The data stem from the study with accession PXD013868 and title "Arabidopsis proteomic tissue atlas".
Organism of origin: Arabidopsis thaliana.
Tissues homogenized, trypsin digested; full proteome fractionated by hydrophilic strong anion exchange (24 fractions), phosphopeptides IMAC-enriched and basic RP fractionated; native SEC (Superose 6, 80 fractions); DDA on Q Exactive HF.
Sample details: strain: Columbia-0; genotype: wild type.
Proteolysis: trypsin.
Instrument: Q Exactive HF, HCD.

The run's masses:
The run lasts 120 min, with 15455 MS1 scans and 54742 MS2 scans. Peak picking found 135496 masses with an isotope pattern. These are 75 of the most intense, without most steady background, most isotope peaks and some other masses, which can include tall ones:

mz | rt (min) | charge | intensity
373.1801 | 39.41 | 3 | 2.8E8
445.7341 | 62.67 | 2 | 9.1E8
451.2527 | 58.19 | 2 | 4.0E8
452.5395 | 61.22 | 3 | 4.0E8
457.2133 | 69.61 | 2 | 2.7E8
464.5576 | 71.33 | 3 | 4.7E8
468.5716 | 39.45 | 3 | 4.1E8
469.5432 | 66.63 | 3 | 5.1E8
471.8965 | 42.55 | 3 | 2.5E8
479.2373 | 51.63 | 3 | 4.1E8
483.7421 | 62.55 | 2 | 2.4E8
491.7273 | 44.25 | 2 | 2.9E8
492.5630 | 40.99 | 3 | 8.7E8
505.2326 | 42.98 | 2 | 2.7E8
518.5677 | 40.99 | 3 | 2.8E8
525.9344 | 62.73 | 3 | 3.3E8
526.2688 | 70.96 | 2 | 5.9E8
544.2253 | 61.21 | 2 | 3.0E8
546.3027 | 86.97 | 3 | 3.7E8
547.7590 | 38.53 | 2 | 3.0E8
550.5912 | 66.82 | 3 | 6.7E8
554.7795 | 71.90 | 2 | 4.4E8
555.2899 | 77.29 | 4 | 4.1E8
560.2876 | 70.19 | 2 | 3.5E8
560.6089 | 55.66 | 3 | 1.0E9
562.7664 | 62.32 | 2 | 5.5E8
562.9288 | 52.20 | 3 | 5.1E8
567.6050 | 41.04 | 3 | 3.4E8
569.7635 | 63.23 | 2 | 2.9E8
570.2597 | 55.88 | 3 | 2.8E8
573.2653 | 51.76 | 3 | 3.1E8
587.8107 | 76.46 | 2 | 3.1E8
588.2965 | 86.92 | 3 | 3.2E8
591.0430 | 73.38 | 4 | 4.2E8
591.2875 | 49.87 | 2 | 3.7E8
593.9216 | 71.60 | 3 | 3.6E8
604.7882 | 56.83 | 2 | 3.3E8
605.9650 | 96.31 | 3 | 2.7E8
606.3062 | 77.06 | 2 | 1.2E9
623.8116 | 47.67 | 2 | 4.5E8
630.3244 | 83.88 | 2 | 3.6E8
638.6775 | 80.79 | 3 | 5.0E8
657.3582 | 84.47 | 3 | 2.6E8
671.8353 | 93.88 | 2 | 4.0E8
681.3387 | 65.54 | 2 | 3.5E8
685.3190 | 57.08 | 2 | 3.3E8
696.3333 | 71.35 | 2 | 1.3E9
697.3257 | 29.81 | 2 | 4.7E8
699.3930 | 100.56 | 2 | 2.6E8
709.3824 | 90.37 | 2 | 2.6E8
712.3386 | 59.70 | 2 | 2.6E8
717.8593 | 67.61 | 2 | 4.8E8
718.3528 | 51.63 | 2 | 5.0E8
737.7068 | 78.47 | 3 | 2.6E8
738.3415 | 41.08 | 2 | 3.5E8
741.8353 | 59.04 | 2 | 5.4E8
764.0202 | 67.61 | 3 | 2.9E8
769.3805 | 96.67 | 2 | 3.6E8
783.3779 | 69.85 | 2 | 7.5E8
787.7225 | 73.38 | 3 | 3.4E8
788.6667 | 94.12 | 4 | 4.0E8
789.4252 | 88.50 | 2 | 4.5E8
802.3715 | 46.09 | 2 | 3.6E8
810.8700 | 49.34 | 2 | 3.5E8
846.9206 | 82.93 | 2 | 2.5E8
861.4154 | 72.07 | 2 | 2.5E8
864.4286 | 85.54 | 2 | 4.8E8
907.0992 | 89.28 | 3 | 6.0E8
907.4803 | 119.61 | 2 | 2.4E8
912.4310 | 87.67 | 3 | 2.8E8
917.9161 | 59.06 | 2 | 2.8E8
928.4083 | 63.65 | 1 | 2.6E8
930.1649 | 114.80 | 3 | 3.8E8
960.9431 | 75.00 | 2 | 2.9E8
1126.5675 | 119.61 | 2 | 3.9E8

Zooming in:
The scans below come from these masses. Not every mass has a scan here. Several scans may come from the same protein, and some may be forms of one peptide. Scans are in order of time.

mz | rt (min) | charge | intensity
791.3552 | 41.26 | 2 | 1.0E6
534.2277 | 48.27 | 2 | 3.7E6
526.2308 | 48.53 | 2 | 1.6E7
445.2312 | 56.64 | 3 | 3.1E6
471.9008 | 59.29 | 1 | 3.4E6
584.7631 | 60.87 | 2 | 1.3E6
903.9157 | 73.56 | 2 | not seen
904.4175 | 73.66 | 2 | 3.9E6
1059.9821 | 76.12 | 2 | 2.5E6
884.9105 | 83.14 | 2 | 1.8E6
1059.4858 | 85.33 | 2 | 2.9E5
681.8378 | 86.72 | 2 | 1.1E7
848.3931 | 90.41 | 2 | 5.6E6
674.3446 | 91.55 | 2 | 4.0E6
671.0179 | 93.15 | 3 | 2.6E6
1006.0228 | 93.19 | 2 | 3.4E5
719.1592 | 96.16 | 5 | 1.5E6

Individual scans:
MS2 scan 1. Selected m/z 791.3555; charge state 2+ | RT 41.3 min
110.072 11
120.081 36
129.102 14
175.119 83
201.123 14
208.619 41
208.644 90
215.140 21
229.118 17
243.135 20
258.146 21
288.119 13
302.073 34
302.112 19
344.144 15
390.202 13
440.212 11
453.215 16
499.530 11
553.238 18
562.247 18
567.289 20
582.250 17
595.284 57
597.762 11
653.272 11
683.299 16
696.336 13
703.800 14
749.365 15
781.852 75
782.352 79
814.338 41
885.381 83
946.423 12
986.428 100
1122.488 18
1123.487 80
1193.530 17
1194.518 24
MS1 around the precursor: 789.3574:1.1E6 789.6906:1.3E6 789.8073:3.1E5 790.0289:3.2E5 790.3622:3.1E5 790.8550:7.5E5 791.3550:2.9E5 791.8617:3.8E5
Potential peptides: none found

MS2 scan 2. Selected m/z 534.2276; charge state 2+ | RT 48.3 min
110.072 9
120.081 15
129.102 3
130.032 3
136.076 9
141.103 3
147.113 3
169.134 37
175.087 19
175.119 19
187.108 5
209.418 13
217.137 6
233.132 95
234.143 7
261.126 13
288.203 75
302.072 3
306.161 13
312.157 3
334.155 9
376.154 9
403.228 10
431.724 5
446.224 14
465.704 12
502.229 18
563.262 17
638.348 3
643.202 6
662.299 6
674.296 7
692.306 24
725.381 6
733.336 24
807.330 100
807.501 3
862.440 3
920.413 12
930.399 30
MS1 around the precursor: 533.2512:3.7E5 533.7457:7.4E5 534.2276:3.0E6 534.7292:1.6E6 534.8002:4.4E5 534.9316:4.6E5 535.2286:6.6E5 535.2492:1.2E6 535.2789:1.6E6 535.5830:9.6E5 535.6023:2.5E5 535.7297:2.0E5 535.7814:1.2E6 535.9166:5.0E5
Potential peptides:
  M(ox)IDEC(cam)DLR | 0.99
From: Protein SGT1 homolog B (SGT1B, Q9SUT5)
Ion assignments: 175.119 -> y_1; 233.132 -> a_2; 261.126 -> b_2; 288.203 -> y_2; 312.157 -> b_3-CH4SO; 376.154 -> b_3; 403.228 -> y_3; 502.229 -> precursor-CH4SO 2+; 563.262 -> y_4; 674.296 -> y_5-H2O; 692.306 -> y_5; 807.330 -> y_6; 920.413 -> y_7

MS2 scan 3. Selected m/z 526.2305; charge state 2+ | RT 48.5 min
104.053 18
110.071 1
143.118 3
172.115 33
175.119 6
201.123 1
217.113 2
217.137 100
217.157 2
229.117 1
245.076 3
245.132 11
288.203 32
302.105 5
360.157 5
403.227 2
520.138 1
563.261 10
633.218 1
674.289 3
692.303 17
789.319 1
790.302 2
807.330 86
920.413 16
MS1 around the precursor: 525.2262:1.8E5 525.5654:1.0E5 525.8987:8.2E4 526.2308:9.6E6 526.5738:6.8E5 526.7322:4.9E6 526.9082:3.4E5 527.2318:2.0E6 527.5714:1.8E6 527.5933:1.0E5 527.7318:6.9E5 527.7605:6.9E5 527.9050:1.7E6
Relative to scan 2, this peptide measures about 15.99 Da lighter. Shared peaks include scan 2's y_1, y_2, y_3, y_4, y_5, y_6 and y_7. Moved by the same mass: that scan's b_2 to 245.132, b_3 to 360.157.
Potential peptides:
  MIDEC(cam)DLR | 0.99
From: Protein SGT1 homolog B (SGT1B, Q9SUT5)
Ion assignments: 104.053 -> imm M; 175.119 -> y_1; 201.123 -> internal ID-CO; 217.137 -> a_2; 229.117 -> internal ID; 245.076 -> internal DE; 245.132 -> b_2; 288.203 -> y_2; 360.157 -> b_3; 403.227 -> y_3; 520.138 -> internal DEC(cam)D; 563.261 -> y_4; 674.289 -> y_5-H2O; 692.303 -> y_5; 789.319 -> y_6-H2O; 790.302 -> y_6-NH3; 807.330 -> y_6; 920.413 -> y_7

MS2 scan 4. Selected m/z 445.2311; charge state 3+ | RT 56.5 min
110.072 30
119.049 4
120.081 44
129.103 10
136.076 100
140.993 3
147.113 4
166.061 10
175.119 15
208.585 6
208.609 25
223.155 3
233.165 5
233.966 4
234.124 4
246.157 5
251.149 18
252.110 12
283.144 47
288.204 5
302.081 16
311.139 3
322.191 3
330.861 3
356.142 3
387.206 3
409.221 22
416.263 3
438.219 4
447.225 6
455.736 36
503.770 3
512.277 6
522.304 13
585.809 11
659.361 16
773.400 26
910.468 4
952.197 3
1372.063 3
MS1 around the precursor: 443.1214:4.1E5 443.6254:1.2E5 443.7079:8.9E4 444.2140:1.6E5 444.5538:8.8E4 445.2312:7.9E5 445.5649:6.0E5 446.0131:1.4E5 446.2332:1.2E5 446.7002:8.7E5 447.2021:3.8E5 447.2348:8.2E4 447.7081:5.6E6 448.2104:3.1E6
Potential peptides:
  YFIHNHLSFR | 0.99
From: Transmembrane 9 superfamily member 7 (TMN7, Q9LIC2) (or a close relative)
Ion assignments: 110.072 -> imm H; 120.081 -> imm F; 136.076 -> imm Y; 175.119 -> y_1; 223.155 -> internal IH-CO; 251.149 -> internal IH; 252.110 -> internal HN; 283.144 -> a_2; 311.139 -> b_2; 322.191 -> y_2; 387.206 -> y_6 2+; 409.221 -> y_3; 447.225 -> y_7-NH3 2+; 455.736 -> y_7 2+; 503.770 -> y_8-NH3 2+; 512.277 -> y_8 2+; 522.304 -> y_4; 585.809 -> y_9 2+; 659.361 -> y_5; 773.400 -> y_6; 910.468 -> y_7

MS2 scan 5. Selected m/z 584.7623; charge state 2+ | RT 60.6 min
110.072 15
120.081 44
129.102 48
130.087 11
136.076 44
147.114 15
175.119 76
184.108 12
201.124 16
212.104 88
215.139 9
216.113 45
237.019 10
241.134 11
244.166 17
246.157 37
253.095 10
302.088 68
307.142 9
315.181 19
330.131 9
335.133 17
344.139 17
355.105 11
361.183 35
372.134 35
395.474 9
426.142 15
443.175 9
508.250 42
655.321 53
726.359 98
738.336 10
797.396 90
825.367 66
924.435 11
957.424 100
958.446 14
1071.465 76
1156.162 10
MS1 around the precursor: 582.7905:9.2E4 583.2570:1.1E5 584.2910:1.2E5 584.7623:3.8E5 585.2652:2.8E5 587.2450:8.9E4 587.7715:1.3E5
Potential peptides:
  PNC(cam)AAFFADR | 0.99
From: Protein SGT1 homolog B (SGT1B, Q9SUT5)
Ion assignments: 120.081 -> imm F; 175.119 -> y_1; 184.108 -> a_2; 212.104 -> b_2; 344.139 -> a_3; 355.105 -> b_3-NH3; 361.183 -> y_3; 372.134 -> b_3; 426.142 -> b_4-NH3; 443.175 -> b_4; 508.250 -> y_4; 655.321 -> y_5; 726.359 -> y_6; 797.396 -> y_7; 957.424 -> y_8; 1071.465 -> y_9

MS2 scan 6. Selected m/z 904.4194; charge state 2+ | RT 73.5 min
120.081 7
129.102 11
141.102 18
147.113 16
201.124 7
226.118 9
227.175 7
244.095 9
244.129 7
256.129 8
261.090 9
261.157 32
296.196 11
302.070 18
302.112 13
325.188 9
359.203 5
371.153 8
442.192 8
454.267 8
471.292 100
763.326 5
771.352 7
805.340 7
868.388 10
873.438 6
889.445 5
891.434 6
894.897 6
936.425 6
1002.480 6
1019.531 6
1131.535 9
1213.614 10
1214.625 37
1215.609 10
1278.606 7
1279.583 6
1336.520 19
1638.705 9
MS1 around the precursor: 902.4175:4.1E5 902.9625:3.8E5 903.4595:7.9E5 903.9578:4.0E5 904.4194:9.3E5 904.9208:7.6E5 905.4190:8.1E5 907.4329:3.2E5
Potential peptides:
  APSGESFEEC(cam)LEPLNK as its M+1 isotope | 0.99
From: Homocysteine S-methyltransferase 1 (HMT-1, Q9SDL7)
Ion assignments: 120.081 -> imm F; 129.102 -> y_1-H2O; 141.102 -> a_2; 147.113 -> y_1; 244.129 -> y_2-NH3; 256.129 -> b_3; 261.157 -> y_2; 325.188 -> internal PLN; 371.153 -> internal PSGE; 442.192 -> b_5; 454.267 -> y_4-NH3; 471.292 -> y_4; 805.340 -> b_8; 868.388 -> y_15 2+; 873.438 -> y_7; 894.897 -> precursor-H2O 2+; 1002.480 -> y_8; 1131.535 -> y_9; 1278.606 -> y_10; 1336.520 -> b_12; 1638.705 -> y_14

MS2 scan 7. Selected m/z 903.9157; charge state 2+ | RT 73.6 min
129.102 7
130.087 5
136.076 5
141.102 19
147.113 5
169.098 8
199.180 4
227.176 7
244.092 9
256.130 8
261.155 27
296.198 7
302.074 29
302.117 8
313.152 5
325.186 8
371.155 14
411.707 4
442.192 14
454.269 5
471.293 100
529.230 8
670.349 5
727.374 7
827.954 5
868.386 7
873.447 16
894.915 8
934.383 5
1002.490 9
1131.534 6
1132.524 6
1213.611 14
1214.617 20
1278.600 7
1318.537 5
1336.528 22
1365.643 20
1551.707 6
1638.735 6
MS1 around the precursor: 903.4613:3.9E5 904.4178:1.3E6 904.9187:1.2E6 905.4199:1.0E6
Potential peptides:
  APSGESFEEC(cam)LEPLNK | 0.99
From: Homocysteine S-methyltransferase 1 (HMT-1, Q9SDL7)
Ion assignments: 129.102 -> y_1-H2O; 130.087 -> y_1-NH3; 141.102 -> a_2; 147.113 -> y_1; 169.098 -> b_2; 256.130 -> b_3; 261.155 -> y_2; 313.152 -> b_4; 325.186 -> internal PLN; 371.155 -> internal PSGE; 442.192 -> b_5; 454.269 -> y_4-NH3; 471.293 -> y_4; 529.230 -> b_6; 868.386 -> y_15 2+; 873.447 -> y_7; 894.915 -> precursor-H2O 2+; 934.383 -> b_9; 1002.490 -> y_8; 1131.534 -> y_9; 1278.600 -> y_10; 1318.537 -> b_12-H2O; 1336.528 -> b_12; 1365.643 -> y_11; 1551.707 -> y_13; 1638.735 -> y_14

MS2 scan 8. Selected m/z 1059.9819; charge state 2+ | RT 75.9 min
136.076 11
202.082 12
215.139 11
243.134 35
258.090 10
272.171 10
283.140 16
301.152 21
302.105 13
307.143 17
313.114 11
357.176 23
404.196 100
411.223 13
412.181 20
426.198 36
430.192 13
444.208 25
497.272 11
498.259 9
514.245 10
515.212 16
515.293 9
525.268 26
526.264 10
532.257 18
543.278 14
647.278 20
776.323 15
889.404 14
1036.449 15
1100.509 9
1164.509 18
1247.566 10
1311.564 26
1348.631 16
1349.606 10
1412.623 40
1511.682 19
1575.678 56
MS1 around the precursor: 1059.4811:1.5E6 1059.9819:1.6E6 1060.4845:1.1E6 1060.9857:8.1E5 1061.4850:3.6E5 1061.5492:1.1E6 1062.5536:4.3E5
Potential peptides:
  IENSVYTFQM(ox)LEDQPC(cam)K as its M+1 isotope | 0.99
From: Transmembrane 9 superfamily member 7 (TMN7, Q9LIC2)
Ion assignments: 136.076 -> imm Y; 202.082 -> internal NS; 215.139 -> a_2; 243.134 -> b_2; 258.090 -> internal PC(cam); 283.140 -> internal NSV-H2O; 301.152 -> internal NSV; 307.143 -> y_2; 357.176 -> b_3; 404.196 -> y_3; 426.198 -> b_4-H2O; 430.192 -> internal ENSV; 444.208 -> b_4; 514.245 -> y_4-H2O; 525.268 -> b_5-H2O; 532.257 -> y_4; 543.278 -> b_5; 647.278 -> y_5; 776.323 -> y_6; 889.404 -> y_7; 1036.449 -> y_8; 1100.509 -> y_9-CH4SO; 1164.509 -> y_9; 1247.566 -> y_10-CH4SO; 1311.564 -> y_10; 1412.623 -> y_11; 1511.682 -> y_12-CH4SO; 1575.678 -> y_12

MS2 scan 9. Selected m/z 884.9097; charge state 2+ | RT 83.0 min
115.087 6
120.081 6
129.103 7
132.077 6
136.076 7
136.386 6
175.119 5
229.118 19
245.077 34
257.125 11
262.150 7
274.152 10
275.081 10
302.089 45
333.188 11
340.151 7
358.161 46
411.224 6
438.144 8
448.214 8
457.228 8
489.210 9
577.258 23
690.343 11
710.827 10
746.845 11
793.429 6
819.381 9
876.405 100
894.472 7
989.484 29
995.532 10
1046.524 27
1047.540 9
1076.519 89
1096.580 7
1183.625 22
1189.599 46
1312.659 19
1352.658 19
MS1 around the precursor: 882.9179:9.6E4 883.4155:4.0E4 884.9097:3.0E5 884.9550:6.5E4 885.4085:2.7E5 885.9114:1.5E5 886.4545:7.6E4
Potential peptides:
  AANC(cam)YLSLGEIEDASR | 0.99
From: Uncharacterized protein At5g12430 (Q94CJ9)
Ion assignments: 115.087 -> a_2; 136.076 -> imm Y; 175.119 -> y_1; 257.125 -> b_3; 262.150 -> y_2; 275.081 -> internal NC(cam); 333.188 -> y_3; 438.144 -> internal NC(cam)Y; 448.214 -> y_4; 577.258 -> y_5; 690.343 -> y_6; 819.381 -> y_7; 876.405 -> y_8; 989.484 -> y_9; 1076.519 -> y_10; 1189.599 -> y_11; 1352.658 -> y_12
Probably mixed in: EDLVESTTTGETFLVK (2+, m/z 884.95): 245.077 -> b_2; 358.161 -> b_3; 457.228 -> b_4; 995.532 -> y_9; 1096.580 -> y_10; 1183.625 -> y_11; 1312.659 -> y_12

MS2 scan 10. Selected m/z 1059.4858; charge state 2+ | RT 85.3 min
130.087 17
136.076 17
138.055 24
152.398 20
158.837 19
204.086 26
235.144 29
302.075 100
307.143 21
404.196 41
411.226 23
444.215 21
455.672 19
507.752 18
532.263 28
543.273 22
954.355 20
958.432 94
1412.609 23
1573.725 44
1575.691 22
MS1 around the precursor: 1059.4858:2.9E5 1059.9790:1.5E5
Potential peptides:
  IENSVYTFQM(ox)LEDQPC(cam)K | 0.90
From: Transmembrane 9 superfamily member 7 (TMN7, Q9LIC2)
Ion assignments: 130.087 -> y_1-NH3; 136.076 -> imm Y; 307.143 -> y_2; 404.196 -> y_3; 444.215 -> b_4; 532.263 -> y_4; 543.273 -> b_5; 1412.609 -> y_11; 1575.691 -> y_12

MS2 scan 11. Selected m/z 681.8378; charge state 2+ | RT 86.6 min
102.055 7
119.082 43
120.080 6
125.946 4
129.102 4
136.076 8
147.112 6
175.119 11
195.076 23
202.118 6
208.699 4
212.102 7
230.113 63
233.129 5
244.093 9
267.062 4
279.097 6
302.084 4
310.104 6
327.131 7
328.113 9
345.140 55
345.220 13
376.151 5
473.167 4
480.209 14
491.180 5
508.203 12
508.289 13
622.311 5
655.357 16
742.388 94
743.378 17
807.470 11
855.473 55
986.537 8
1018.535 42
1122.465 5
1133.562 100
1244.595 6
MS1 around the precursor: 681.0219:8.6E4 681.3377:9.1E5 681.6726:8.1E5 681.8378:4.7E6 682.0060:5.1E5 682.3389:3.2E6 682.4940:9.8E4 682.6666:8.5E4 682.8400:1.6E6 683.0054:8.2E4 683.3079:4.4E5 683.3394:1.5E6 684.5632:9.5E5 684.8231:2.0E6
Potential peptides:
  TQDYISFYGLR | 0.99
From: Phospholipase D zeta 2 (PLPZETA2, Q9M9W8)
Ion assignments: 120.080 -> imm F; 136.076 -> imm Y; 175.119 -> y_1; 202.118 -> a_2; 212.102 -> b_2-H2O; 230.113 -> b_2; 244.093 -> internal QD; 279.097 -> internal DY; 327.131 -> b_3-H2O; 328.113 -> b_3-NH3; 345.140 -> b_3; 345.220 -> y_3; 480.209 -> a_4; 491.180 -> b_4-NH3; 508.203 -> b_4; 508.289 -> y_4; 622.311 -> y_10-H2O 2+; 655.357 -> y_5; 742.388 -> y_6; 855.473 -> y_7; 1018.535 -> y_8; 1133.562 -> y_9; 1244.595 -> y_10-NH3

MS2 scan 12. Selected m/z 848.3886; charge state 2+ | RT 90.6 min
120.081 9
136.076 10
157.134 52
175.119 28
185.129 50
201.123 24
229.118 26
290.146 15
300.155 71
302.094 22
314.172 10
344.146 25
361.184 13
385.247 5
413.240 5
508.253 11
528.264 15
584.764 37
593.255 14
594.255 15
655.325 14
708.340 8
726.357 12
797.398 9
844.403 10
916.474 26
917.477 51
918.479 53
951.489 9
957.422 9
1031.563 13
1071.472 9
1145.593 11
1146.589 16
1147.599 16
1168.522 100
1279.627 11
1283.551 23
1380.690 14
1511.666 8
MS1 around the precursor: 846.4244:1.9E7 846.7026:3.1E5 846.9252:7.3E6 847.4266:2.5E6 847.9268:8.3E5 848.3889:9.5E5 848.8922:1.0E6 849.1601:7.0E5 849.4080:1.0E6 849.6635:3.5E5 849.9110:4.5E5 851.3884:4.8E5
Against scan 5, this peptide measures about 527.25 Da heavier. Shared peaks include that scan's y_1, y_3, y_4, y_5, y_6, y_7, y_8 and y_9.
Potential peptides:
  AIDLDPNC(cam)AAFFADR | 0.90
From: Protein SGT1 homolog B (SGT1B, Q9SUT5)
Ion assignments: 120.081 -> imm F; 157.134 -> a_2; 175.119 -> y_1; 185.129 -> b_2; 201.123 -> internal ID-CO; 229.118 -> internal ID; 290.146 -> y_2; 300.155 -> b_3; 344.146 -> internal DLD; 361.184 -> y_3; 385.247 -> a_4; 413.240 -> b_4; 508.253 -> y_4; 528.264 -> b_5; 584.764 -> y_10 2+; 655.325 -> y_5; 708.340 -> y_6-H2O; 726.357 -> y_6; 797.398 -> y_7; 957.422 -> y_8; 1071.472 -> y_9; 1168.522 -> y_10; 1283.551 -> y_11; 1511.666 -> y_13

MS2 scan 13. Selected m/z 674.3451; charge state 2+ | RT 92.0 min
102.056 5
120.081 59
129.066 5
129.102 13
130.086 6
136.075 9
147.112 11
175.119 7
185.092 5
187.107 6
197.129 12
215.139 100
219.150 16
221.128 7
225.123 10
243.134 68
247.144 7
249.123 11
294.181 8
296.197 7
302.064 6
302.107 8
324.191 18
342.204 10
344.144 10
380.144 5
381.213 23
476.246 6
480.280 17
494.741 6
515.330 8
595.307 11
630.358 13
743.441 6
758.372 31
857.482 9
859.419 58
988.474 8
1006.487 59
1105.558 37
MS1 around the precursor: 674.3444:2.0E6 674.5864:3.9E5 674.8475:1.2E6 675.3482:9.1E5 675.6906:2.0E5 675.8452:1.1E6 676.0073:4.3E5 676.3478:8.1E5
Potential peptides:
  EIVFTYDVSFK | 0.99
From: Transmembrane 9 superfamily member 7 (TMN7, Q9LIC2)
Ion assignments: 102.056 -> a_1; 120.081 -> imm F; 129.102 -> y_1-H2O; 130.086 -> y_1-NH3; 136.075 -> imm Y; 147.112 -> y_1; 187.107 -> internal VS; 215.139 -> a_2; 219.150 -> internal VF-CO; 221.128 -> internal FT-CO; 225.123 -> b_2-H2O; 243.134 -> b_2; 247.144 -> internal VF; 249.123 -> internal FT; 294.181 -> y_2; 324.191 -> b_3-H2O; 342.204 -> b_3; 380.144 -> internal TYD; 381.213 -> y_3; 480.280 -> y_4; 494.741 -> y_8-H2O 2+; 595.307 -> y_5; 758.372 -> y_6; 859.419 -> y_7; 988.474 -> y_8-H2O; 1006.487 -> y_8; 1105.558 -> y_9

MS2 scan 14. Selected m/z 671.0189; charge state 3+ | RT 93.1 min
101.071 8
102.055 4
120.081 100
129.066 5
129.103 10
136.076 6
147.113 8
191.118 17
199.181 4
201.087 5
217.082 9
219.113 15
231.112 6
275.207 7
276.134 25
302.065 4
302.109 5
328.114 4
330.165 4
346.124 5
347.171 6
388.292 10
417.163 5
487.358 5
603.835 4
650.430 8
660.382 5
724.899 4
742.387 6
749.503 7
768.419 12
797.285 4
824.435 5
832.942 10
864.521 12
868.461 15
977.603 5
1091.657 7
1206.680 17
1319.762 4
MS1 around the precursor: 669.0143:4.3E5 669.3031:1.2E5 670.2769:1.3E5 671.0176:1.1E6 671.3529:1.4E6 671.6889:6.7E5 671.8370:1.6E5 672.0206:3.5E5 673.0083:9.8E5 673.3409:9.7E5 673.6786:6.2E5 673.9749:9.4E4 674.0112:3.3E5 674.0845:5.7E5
Potential peptides:
  GAFAESEIDNLDVYVLKK | 0.99
From: Protein IN CHLOROPLAST ATPASE BIOGENESIS, chloroplastic (PAB, Q94JY0)
Ion assignments: 101.071 -> a_2; 102.055 -> imm E; 120.081 -> imm F; 129.066 -> b_2; 129.103 -> y_1-H2O; 136.076 -> imm Y; 147.113 -> y_1; 191.118 -> internal AF-CO; 201.087 -> internal AE; 217.082 -> internal ES; 219.113 -> internal AF; 275.207 -> y_2; 276.134 -> b_3; 328.114 -> internal ESE-H2O; 330.165 -> internal SEI; 346.124 -> internal ESE; 347.171 -> b_4; 388.292 -> y_3; 417.163 -> internal AESE; 487.358 -> y_4; 603.835 -> y_10 2+; 650.430 -> y_5; 660.382 -> y_11 2+; 724.899 -> y_12 2+; 768.419 -> y_13 2+; 824.435 -> y_14-NH3 2+; 832.942 -> y_14 2+; 864.521 -> y_7; 868.461 -> y_15 2+; 977.603 -> y_8; 1091.657 -> y_9; 1206.680 -> y_10; 1319.762 -> y_11

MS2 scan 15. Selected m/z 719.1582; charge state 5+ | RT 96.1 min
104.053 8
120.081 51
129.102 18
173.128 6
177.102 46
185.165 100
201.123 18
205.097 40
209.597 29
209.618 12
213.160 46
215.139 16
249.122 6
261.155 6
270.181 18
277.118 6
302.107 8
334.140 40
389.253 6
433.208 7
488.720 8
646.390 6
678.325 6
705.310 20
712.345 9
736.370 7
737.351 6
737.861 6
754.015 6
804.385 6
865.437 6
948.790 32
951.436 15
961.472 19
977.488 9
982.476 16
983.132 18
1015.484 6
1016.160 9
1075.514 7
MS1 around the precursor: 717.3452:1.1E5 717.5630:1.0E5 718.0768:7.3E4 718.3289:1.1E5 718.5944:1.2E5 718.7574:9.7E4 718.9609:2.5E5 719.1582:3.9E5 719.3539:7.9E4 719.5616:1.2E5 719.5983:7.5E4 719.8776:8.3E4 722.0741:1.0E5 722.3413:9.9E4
Potential peptides:
  IVGFEVTPNSILHEYKEWDEKNPQLTTC(cam)NK as its M+2 isotope | 0.75
  IVGFEVTPN(deam)SILHEYKEWDEKNPQLTTC(cam)NK as its M+1 isotope | 0.15
Deamidation and a 13C precursor both add about 1 Da.
From: Transmembrane 9 superfamily member 7 (TMN7, Q9LIC2)
Ion assignments, assuming the first: 120.081 -> imm F; 129.102 -> y_1-H2O; 173.128 -> internal VT-CO; 177.102 -> internal GF-CO; 185.165 -> a_2; 201.123 -> internal VT; 205.097 -> internal GF; 213.160 -> b_2; 215.139 -> internal LT; 249.122 -> internal FE-CO; 261.155 -> y_2; 270.181 -> b_3; 277.118 -> internal FE; 334.140 -> internal GFE; 433.208 -> internal VGFE; 736.370 -> y_6; 948.790 -> y_23 3+; 961.472 -> y_8; 982.476 -> y_24 3+; 1015.484 -> y_25 3+; 1075.514 -> y_9

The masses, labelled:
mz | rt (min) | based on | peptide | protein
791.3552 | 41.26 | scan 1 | not assigned | -
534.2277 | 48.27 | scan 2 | M(ox)IDEC(cam)DLR | SGT1B
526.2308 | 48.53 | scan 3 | MIDEC(cam)DLR | SGT1B
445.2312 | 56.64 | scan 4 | YFIHNHLSFR | TMN7 (or a close relative)
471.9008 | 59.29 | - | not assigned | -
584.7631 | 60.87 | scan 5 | PNC(cam)AAFFADR | SGT1B
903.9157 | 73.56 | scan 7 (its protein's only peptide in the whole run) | APSGESFEEC(cam)LEPLNK | HMT-1 (rests on one peptide)
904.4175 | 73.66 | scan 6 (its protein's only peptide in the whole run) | APSGESFEEC(cam)LEPLNK as its M+1 isotope | HMT-1 (rests on one peptide)
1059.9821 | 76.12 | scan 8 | IENSVYTFQM(ox)LEDQPC(cam)K as its M+1 isotope | TMN7
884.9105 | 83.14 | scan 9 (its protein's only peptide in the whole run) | AANC(cam)YLSLGEIEDASR | Uncharacterized protein At5g12430 (Q94CJ9) (rests on one peptide)
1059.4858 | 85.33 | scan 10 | IENSVYTFQM(ox)LEDQPC(cam)K | TMN7
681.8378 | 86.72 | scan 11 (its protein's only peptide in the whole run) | TQDYISFYGLR | PLPZETA2 (rests on one peptide)
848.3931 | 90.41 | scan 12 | AIDLDPNC(cam)AAFFADR | SGT1B
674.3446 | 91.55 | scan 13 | EIVFTYDVSFK | TMN7
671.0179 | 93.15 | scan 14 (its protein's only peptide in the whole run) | GAFAESEIDNLDVYVLKK | PAB (rests on one peptide)
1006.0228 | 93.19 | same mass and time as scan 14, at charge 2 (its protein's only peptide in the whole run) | GAFAESEIDNLDVYVLKK | PAB (rests on one peptide)
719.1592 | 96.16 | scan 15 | IVGFEVTPNSILHEYKEWDEKNPQLTTC(cam)NK as its M+2 isotope (uncertain) | TMN7

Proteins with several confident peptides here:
- Scans 2, 3, 5 and 12: 3 peptides of Protein SGT1 homolog B (SGT1B, Q9SUT5). These scans cover residues 28-42 and 109-116 of its 358 residues.
- Scans 4, 8, 10, 13 and 15: 4 peptides of Transmembrane 9 superfamily member 7 (TMN7, Q9LIC2). These scans cover residues 89-105, 174-183, 197-226 and 246-256 of its 641 residues. 1 of the peptides could also come from a close relative.